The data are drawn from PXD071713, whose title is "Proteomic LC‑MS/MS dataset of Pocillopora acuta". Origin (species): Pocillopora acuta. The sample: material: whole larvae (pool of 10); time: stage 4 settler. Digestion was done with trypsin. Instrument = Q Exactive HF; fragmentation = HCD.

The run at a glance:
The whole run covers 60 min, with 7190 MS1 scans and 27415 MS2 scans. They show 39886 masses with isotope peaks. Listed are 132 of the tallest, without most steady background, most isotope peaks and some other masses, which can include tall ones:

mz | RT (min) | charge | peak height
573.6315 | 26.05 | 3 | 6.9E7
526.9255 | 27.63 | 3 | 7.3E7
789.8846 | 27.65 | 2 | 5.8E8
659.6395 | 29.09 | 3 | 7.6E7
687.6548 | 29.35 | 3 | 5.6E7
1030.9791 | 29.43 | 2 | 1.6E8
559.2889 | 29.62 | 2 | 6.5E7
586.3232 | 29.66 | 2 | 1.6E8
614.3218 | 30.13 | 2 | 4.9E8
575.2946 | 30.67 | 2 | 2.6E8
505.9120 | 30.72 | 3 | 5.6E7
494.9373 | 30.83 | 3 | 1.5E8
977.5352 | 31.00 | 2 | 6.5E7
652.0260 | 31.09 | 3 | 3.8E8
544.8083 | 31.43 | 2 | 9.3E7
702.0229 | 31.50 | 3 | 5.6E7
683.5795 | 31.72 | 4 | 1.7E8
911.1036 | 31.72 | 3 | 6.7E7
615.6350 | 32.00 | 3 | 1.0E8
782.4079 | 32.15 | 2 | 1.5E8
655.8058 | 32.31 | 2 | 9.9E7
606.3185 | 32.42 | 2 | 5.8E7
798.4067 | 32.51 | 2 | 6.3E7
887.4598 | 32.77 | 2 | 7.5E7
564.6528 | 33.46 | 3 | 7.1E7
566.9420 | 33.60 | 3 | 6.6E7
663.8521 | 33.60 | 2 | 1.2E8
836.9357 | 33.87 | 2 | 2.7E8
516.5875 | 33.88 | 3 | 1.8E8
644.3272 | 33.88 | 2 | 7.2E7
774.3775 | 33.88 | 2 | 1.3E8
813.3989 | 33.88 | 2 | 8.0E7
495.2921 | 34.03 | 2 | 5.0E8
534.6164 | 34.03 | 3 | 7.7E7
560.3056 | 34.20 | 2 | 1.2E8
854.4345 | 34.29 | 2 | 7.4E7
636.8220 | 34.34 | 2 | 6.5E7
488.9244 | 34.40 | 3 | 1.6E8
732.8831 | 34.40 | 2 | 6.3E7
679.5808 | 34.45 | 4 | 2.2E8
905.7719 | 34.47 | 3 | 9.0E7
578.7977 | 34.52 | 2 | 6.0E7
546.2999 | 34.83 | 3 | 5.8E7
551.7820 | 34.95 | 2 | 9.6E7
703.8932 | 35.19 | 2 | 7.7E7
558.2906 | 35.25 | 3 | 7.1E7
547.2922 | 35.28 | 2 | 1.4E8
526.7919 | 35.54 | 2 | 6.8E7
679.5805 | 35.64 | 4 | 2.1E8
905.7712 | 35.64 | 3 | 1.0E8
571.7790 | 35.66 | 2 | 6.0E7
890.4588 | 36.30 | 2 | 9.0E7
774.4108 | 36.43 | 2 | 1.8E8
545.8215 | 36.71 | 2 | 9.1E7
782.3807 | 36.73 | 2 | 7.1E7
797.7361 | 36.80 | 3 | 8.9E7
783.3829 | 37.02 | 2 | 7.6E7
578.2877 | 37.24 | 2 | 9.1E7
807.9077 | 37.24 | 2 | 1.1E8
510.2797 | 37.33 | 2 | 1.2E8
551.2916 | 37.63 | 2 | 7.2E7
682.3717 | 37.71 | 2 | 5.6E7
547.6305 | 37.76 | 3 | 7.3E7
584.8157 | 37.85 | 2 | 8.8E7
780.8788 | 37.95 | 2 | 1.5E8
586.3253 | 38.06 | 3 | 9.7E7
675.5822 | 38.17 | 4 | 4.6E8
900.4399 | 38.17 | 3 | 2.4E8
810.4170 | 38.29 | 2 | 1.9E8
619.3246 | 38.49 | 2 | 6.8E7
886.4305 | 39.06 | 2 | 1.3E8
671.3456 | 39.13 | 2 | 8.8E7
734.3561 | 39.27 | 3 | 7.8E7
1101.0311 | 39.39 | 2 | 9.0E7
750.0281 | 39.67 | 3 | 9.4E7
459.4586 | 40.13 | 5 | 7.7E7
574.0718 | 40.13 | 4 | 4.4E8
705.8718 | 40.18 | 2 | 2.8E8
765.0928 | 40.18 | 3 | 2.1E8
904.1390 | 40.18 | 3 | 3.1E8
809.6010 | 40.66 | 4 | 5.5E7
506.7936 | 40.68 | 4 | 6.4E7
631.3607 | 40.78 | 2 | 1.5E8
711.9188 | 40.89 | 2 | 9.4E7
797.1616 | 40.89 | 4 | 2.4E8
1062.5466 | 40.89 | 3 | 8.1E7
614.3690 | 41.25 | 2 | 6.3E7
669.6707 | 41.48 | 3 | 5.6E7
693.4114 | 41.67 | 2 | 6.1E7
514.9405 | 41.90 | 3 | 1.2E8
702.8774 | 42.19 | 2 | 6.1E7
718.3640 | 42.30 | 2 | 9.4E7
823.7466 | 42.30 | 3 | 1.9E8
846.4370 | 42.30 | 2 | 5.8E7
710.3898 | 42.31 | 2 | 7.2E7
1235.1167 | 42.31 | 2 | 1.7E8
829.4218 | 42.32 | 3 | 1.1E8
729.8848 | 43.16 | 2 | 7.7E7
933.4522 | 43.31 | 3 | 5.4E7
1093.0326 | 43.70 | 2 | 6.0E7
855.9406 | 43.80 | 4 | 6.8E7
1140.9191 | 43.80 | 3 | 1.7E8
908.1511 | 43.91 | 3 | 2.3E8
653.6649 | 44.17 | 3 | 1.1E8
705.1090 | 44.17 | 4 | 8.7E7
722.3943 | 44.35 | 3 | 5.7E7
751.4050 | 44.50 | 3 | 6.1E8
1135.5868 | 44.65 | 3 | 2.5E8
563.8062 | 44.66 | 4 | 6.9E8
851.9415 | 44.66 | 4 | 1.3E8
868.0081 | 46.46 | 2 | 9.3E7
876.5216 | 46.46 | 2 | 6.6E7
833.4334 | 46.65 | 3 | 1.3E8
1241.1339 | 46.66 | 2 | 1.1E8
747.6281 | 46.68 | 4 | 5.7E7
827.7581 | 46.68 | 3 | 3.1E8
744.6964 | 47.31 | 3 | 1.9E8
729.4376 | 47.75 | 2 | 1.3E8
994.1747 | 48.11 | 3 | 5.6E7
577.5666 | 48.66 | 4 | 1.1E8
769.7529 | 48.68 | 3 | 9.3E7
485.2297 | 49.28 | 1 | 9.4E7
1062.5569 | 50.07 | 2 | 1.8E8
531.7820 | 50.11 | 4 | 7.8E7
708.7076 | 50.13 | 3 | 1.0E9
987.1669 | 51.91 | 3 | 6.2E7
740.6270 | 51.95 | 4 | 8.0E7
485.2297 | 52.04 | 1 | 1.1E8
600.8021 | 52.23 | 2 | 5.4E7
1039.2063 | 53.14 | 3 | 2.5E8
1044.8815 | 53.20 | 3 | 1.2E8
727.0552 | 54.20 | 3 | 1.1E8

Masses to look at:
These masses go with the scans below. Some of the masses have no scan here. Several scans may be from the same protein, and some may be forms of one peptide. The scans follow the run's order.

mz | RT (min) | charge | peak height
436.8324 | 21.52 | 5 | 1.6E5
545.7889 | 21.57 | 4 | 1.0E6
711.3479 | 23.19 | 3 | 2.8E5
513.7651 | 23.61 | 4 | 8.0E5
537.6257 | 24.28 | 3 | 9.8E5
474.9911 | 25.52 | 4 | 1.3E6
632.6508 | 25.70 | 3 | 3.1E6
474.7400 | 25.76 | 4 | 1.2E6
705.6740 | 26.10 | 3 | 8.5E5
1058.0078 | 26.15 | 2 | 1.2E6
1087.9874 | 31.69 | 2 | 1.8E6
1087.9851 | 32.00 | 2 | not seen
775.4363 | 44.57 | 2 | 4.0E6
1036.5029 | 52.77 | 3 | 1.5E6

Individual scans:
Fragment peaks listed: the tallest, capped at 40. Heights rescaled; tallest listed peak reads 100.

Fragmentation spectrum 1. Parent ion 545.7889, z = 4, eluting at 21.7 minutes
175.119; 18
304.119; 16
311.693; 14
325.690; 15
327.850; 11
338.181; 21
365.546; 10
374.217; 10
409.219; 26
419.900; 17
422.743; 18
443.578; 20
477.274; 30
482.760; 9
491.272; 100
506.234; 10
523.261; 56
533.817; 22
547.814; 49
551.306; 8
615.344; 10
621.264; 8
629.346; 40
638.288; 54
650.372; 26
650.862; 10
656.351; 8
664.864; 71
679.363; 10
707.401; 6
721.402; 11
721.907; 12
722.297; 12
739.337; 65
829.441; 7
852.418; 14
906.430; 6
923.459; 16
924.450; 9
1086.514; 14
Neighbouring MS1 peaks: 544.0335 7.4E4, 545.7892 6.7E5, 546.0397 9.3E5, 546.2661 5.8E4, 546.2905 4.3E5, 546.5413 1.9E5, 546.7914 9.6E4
Fragment annotation:
m/z 175.119: y1+
m/z 325.690: b5++
m/z 327.850: b8+++
m/z 338.181: y2+
m/z 365.546: b9+++
m/z 374.217: b6++
m/z 409.219: y3+
m/z 419.900: b10+++
m/z 422.743: b7++
m/z 443.578: b11+++
m/z 482.760: b8-NH3++
m/z 491.272: b8++
m/z 506.234: y4-NH3+
m/z 523.261: y4+
m/z 547.814: b9++
m/z 551.306: b4+
m/z 621.264: y5-NH3+
m/z 629.346: b10++
m/z 638.288: y5+
m/z 650.372: b5+
m/z 656.351: b11-NH3++
m/z 664.864: b11++
m/z 721.402: b12++
m/z 721.907: b12++ M+1
m/z 739.337: y6+
m/z 829.441: b14++
m/z 852.418: y7+
m/z 906.430: y8-NH3+
m/z 923.459: y8+
m/z 1086.514: y9+
Candidate sequences:
#1 KRHEVPPHIYAITDNAYR, probability 99%

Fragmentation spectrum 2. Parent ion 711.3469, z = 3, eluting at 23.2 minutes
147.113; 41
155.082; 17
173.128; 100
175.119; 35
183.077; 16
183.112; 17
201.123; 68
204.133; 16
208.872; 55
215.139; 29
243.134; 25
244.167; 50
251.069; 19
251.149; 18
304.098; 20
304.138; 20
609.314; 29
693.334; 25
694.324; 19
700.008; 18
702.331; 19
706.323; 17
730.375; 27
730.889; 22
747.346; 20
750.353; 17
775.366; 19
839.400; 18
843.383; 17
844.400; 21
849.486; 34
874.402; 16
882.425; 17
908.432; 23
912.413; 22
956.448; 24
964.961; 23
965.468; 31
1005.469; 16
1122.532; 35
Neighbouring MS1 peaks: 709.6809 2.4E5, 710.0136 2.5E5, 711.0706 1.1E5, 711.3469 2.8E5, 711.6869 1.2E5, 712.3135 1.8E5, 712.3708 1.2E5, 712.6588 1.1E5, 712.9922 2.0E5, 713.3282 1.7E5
Fragment annotation:
m/z 147.113: y1+
m/z 183.077: b2-NH3+
m/z 204.133: y2+
m/z 730.375: y14++
m/z 849.486: y8+
m/z 908.432: b17++
m/z 956.448: b18-NH3++
m/z 964.961: b18++
m/z 965.468: b18++ M+1
Candidate sequences:
#1 QAEQDTPVNDANPHIANIGK, probability 90%

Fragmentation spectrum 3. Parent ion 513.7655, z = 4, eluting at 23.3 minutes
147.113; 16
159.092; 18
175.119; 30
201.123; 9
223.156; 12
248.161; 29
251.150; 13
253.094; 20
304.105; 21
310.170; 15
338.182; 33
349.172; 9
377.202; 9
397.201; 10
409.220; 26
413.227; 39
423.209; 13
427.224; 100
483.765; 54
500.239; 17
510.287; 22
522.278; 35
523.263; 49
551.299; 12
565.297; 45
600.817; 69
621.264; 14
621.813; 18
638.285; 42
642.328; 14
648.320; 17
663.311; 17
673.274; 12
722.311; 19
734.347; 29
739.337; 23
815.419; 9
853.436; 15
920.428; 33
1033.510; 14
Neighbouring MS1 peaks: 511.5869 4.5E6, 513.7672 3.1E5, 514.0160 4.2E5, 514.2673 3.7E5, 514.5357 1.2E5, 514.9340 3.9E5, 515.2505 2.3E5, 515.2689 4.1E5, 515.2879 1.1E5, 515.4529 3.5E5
Relative to scan 1, this peptide measures about 128.09 Da lighter. The peaks in common include scan 1's y1+, y2+, y3+, y4+, y5+ and y6+. Moved by the same mass, divided by the ion's charge: that scan's b4+ to 423.209 (b3+ here), b5+ to 522.278 (b4+ here), b6++ to 310.170 (b5++ here), b8++ to 427.224 (b7++ here), b9++ to 483.765 (b8++ here).
Fragment annotation:
m/z 175.119: y1+
m/z 223.156: HI-CO internal
m/z 251.150: HI internal
m/z 310.170: b5++
m/z 338.182: y2+
m/z 377.202: b9+++
m/z 409.220: y3+
m/z 423.209: b3+
m/z 427.224: b7++
m/z 483.765: b8++
m/z 522.278: b4+
m/z 523.263: y4+
m/z 565.297: b9++
m/z 600.817: b10++
m/z 621.264: y5-NH3+
m/z 638.285: y5+
m/z 722.311: y6-NH3+
m/z 739.337: y6+
m/z 815.419: y14++
m/z 853.436: b7+
Candidate sequences:
#1 RHEVPPHIYAITDNAYR, probability 99%

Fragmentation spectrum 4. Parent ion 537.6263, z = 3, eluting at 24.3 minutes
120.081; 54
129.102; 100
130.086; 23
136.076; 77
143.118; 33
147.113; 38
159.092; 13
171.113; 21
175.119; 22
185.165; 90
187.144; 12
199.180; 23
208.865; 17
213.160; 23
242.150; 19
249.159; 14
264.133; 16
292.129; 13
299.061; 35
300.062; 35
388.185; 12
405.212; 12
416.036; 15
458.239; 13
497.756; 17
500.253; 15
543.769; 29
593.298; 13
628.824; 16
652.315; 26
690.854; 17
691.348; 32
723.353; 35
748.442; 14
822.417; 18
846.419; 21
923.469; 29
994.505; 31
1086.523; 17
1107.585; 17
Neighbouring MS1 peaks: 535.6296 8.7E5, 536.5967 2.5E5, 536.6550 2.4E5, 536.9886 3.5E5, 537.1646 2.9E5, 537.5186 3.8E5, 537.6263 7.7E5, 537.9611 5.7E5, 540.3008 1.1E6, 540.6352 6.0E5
Fragment annotation:
m/z 129.102: y1-H2O+
m/z 130.086: y1-NH3+
m/z 136.076: Y immonium
m/z 143.118: VA-CO internal
m/z 147.113: y1+
m/z 171.113: VA internal
m/z 185.165: a2+
m/z 213.160: b2+
m/z 242.150: IQ internal
m/z 264.133: QY-CO internal
m/z 292.129: QY internal
m/z 405.212: IQY internal
m/z 458.239: y4+
m/z 497.756: y10++
m/z 652.315: y6+
m/z 690.854: y13-H2O++
m/z 691.348: y13-NH3++
m/z 723.353: y7+
m/z 822.417: y8+
m/z 923.469: y9+
m/z 994.505: y10+
m/z 1107.585: y11+
Candidate sequences:
#1 VIQYLATVAGHSHSK, probability 99%

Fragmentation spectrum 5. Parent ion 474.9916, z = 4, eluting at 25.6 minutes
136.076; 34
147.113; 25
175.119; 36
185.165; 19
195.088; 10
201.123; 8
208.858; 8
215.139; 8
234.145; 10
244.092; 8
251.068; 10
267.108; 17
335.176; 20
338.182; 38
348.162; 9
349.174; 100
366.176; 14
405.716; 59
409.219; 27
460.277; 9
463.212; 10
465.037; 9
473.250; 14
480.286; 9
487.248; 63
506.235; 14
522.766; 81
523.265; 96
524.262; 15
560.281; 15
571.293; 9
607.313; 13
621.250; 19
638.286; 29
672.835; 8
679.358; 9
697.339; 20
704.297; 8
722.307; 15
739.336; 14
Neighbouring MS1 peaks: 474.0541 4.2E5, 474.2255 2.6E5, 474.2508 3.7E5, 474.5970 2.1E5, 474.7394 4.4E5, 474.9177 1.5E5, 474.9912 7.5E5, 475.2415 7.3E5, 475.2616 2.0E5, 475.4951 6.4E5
Fragment annotation:
m/z 136.076: Y immonium
m/z 175.119: y1+
m/z 215.139: IT internal
m/z 267.108: b2+
m/z 338.182: y2+
m/z 348.162: b3-H2O+
m/z 349.174: b6++
m/z 366.176: b3+
m/z 405.716: b7++
m/z 409.219: y3+
m/z 487.248: b8++
m/z 506.235: y4-NH3+
m/z 522.766: b9++
m/z 523.265: y4+
m/z 560.281: b5+
m/z 638.286: y5+
m/z 679.358: PPHIYA internal
m/z 697.339: b6+
m/z 722.307: y6-NH3+
m/z 739.336: y6+
Candidate sequences:
#1 HEVPPHIYAITDNAYR with an M+1 precursor, probability 99%

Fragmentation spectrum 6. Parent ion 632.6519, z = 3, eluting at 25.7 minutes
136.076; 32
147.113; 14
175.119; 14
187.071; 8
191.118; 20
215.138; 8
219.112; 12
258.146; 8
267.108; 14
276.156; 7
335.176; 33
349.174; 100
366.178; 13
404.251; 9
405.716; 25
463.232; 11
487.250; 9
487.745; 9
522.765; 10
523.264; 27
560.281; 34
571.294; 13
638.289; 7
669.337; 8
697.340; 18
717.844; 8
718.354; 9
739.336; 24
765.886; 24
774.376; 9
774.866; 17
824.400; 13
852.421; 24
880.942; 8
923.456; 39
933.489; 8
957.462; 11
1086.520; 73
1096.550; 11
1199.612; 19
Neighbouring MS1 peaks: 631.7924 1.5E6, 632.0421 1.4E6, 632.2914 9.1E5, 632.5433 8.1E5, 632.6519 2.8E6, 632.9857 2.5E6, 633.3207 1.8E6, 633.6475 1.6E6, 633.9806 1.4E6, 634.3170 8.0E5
Against scan 3, the neutral mass is about 156.10 Da lighter. Recurring here: scan 3's y1+, y4+, y5+ and y6+. Shifted by that mass, divided by the ion's charge: that scan's b3+ to 267.108 (b2+ here), b4+ to 366.178 (b3+ here), b7+ to 697.340 (b6+ here), b7++ to 349.174 (b6++ here), b8++ to 405.716 (b7++ here).
Fragment annotation:
m/z 136.076: Y immonium
m/z 175.119: y1+
m/z 215.138: IT internal
m/z 267.108: b2+
m/z 349.174: b6++
m/z 366.178: b3+
m/z 405.716: b7++
m/z 463.232: b4+
m/z 487.250: b8++
m/z 522.765: b9++
m/z 523.264: y4+
m/z 560.281: b5+
m/z 638.289: y5+
m/z 697.340: b6+
m/z 739.336: y6+
m/z 765.886: y13++
m/z 852.421: y7+
m/z 923.456: y8+
m/z 1086.520: y9+
m/z 1199.612: y10+
Candidate sequences:
#1 HEVPPHIYAITDNAYR, probability 99%

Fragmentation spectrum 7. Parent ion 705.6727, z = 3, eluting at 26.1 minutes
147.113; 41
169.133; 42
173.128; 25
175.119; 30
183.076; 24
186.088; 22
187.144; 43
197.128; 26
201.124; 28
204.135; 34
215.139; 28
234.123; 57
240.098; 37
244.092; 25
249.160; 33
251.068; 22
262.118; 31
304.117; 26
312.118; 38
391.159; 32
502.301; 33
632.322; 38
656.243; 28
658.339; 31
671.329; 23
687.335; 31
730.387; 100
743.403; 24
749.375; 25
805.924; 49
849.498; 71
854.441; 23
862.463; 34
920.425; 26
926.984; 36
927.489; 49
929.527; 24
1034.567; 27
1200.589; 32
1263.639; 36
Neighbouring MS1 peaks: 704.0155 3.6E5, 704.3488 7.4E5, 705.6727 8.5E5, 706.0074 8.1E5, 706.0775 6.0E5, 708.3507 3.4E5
Relative to scan 2, this peptide measures about 17.02 Da lighter. The peaks in common include that scan's y1+, y2+, y8+ and y14++.
Fragment annotation:
m/z 147.113: y1+
m/z 183.076: b2+
m/z 204.135: y2+
m/z 312.118: b3+
m/z 502.301: y5+
m/z 632.322: y12++
m/z 656.243: b6+
m/z 730.387: y14++
m/z 849.498: y8+
m/z 1034.567: y10+
m/z 1263.639: y12+
Candidate sequences:
#1 (-17.03)-QAEQDTPVNDANPHIANIGK, probability 90%

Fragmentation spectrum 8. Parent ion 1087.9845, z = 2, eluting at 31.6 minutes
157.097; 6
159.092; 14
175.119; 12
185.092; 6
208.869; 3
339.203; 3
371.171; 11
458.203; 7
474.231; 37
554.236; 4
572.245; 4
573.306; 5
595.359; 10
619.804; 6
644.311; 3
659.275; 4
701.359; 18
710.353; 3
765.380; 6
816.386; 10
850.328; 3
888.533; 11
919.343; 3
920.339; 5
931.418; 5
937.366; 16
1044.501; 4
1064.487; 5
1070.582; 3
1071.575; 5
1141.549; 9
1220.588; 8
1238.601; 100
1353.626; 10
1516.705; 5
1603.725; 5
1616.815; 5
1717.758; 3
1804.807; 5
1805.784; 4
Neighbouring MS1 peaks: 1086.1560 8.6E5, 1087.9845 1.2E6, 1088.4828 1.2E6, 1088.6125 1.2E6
Fragment annotation:
m/z 157.097: a2+
m/z 159.092: W immonium
m/z 175.119: y1+
m/z 185.092: b2+
m/z 371.171: b3+
m/z 458.203: b4+
m/z 474.231: y4+
m/z 554.236: b5-H2O+
m/z 572.245: b5+
m/z 619.804: y12++
m/z 659.275: b6+
m/z 701.359: y7+
m/z 816.386: y8+
m/z 920.339: b8-NH3+
m/z 931.418: y9+
m/z 937.366: b8+
m/z 1044.501: y10+
m/z 1141.549: y11+
m/z 1220.588: y12-H2O+
m/z 1238.601: y12+
m/z 1353.626: y13+
m/z 1516.705: y14+
m/z 1603.725: y15+
m/z 1717.758: y16+
m/z 1804.807: y17+
Candidate sequences:
#1 SPWSNSYDPPLDDGAVPSDR, probability 99%

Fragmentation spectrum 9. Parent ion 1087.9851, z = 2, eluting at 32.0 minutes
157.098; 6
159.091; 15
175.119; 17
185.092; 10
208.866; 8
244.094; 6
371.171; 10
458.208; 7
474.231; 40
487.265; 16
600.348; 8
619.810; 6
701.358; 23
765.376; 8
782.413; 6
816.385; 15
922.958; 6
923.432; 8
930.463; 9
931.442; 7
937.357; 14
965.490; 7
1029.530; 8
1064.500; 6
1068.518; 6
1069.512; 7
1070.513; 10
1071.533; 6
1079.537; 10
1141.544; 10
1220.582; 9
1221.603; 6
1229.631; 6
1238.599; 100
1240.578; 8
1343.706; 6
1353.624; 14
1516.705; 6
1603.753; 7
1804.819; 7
The same precursor as scan 8 and at about the same time. Shared peaks include scan 8's y7+, y8+, y11+, y12+, y12++, y13+, y14+ and y17+.
Fragment annotation:
m/z 157.098: a2+
m/z 159.091: W immonium
m/z 175.119: y1+
m/z 185.092: b2+
m/z 244.094: DGA internal
m/z 371.171: b3+
m/z 458.208: b4+
m/z 474.231: y4+
m/z 619.810: y12++
m/z 701.358: y7+
m/z 816.385: y8+
m/z 937.357: b8+
m/z 1141.544: y11+
m/z 1220.582: y12-H2O+
m/z 1238.599: y12+
m/z 1353.624: y13+
m/z 1516.705: y14+
m/z 1804.819: y17+
Candidate sequences:
#1 SPWSNSYDPPLDDGAVPSDR, probability 99%

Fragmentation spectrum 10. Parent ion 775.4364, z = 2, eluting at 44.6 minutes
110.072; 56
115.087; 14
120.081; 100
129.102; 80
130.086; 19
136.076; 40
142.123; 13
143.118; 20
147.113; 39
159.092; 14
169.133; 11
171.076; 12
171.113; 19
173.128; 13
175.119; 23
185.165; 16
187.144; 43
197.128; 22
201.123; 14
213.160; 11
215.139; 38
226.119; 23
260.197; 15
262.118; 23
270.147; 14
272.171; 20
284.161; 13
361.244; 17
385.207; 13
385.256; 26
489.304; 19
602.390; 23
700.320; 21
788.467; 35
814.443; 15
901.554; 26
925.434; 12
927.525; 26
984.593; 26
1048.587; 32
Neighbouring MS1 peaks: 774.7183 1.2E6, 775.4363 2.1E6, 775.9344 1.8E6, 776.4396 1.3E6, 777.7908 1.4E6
Fragment annotation:
m/z 129.102: y1-H2O+
m/z 130.086: y1-NH3+
m/z 147.113: y1+
m/z 159.092: W immonium
m/z 187.144: a2+
m/z 197.128: b2-H2O+
m/z 215.139: b2+
m/z 260.197: y2+
m/z 284.161: b3-H2O+
m/z 361.244: y3+
m/z 385.207: b4-H2O+
m/z 489.304: y4+
m/z 602.390: y5+
m/z 788.467: y6+
m/z 901.554: y7+
m/z 984.593: y8-CH4SO+
m/z 1048.587: y8+
Candidate sequences:
#1 LTSTVM(+15.99)LWLQTIK, probability 99%

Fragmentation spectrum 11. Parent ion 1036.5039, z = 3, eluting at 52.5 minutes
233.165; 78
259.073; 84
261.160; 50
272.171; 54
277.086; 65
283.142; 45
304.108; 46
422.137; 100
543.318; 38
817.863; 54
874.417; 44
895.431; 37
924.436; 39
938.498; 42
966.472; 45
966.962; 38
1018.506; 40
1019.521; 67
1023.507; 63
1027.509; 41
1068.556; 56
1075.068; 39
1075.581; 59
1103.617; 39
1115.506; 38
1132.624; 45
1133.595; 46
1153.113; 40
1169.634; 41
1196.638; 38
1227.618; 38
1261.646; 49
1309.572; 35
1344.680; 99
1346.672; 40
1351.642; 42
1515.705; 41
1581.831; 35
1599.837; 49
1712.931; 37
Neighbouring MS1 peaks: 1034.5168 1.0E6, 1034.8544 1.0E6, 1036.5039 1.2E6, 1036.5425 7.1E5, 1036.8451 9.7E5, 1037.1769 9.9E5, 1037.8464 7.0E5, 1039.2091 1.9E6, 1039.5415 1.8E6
Fragment annotation:
m/z 259.073: b2-H2O+
m/z 277.086: b2+
m/z 422.137: b3-H2O+
m/z 938.498: y16++
m/z 1075.068: y19++
m/z 1153.113: y21++
m/z 1196.638: y22++
m/z 1581.831: y14-H2O+
m/z 1599.837: y14+
m/z 1712.931: y15+
Candidate sequences:
#1 EM(+15.99)YFESGVSSVYLW(+15.99)DLDHGFAGVILIK, probability 30%
#2 EM(+15.99)YFESGVSSVYLWDLDH(+15.99)GFAGVILIK, probability 5%
#3 something unlisted, probability 65%
Too few site-determining ions to place the modification firmly.

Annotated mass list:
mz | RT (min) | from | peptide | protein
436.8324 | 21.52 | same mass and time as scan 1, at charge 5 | KRHEVPPHIYAITDNAYR | Myosin motor domain-containing protein (A0A3M6UZZ8)
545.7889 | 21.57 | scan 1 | KRHEVPPHIYAITDNAYR | Myosin motor domain-containing protein (A0A3M6UZZ8)
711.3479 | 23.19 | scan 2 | QAEQDTPVNDANPHIANIGK | F-actin-capping protein subunit beta (A0A3M6T4Q9)
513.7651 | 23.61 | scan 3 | RHEVPPHIYAITDNAYR | Myosin motor domain-containing protein (A0A3M6UZZ8)
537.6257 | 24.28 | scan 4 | VIQYLATVAGHSHSK | Myosin motor domain-containing protein (A0A3M6UZZ8)
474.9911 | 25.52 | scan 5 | HEVPPHIYAITDNAYR with an M+1 precursor | Myosin motor domain-containing protein (A0A3M6UZZ8)
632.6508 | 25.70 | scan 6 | HEVPPHIYAITDNAYR | Myosin motor domain-containing protein (A0A3M6UZZ8)
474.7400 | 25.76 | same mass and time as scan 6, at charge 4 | HEVPPHIYAITDNAYR | Myosin motor domain-containing protein (A0A3M6UZZ8)
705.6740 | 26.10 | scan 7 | (-17.03)-QAEQDTPVNDANPHIANIGK | F-actin-capping protein subunit beta (A0A3M6T4Q9)
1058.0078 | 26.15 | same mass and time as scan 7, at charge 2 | (-17.03)-QAEQDTPVNDANPHIANIGK | F-actin-capping protein subunit beta (A0A3M6T4Q9)
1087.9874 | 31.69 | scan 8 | SPWSNSYDPPLDDGAVPSDR | F-actin-capping protein subunit beta (A0A3M6T4Q9)
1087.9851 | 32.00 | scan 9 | SPWSNSYDPPLDDGAVPSDR | F-actin-capping protein subunit beta (A0A3M6T4Q9)
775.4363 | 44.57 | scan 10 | LTSTVM(+15.99)LWLQTIK | F-actin-capping protein subunit beta (A0A3M6T4Q9)
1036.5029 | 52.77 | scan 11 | EM(+15.99)YFESGVSSVYLW(+15.99)DLDHGFAGVILIK (only a guess) | F-actin-capping protein subunit beta (A0A3M6T4Q9), if the peptide is right

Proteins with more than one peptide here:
- Scans 1, 3, 4, 5 and 6: 4 peptides of Myosin motor domain-containing protein (pdam_00005731, A0A3M6UZZ8, Pocillopora damicornis). These scans cover residues 139-156 and 184-198 of its 1976 residues.
- Scans 2, 7, 8, 9 and 10: 3 peptides of F-actin-capping protein subunit beta (pdam_00005211, A0A3M6T4Q9, Pocillopora damicornis). These scans cover residues 73-92, 168-180 and 195-214 of its 270 residues. Scan 11 may belong here too.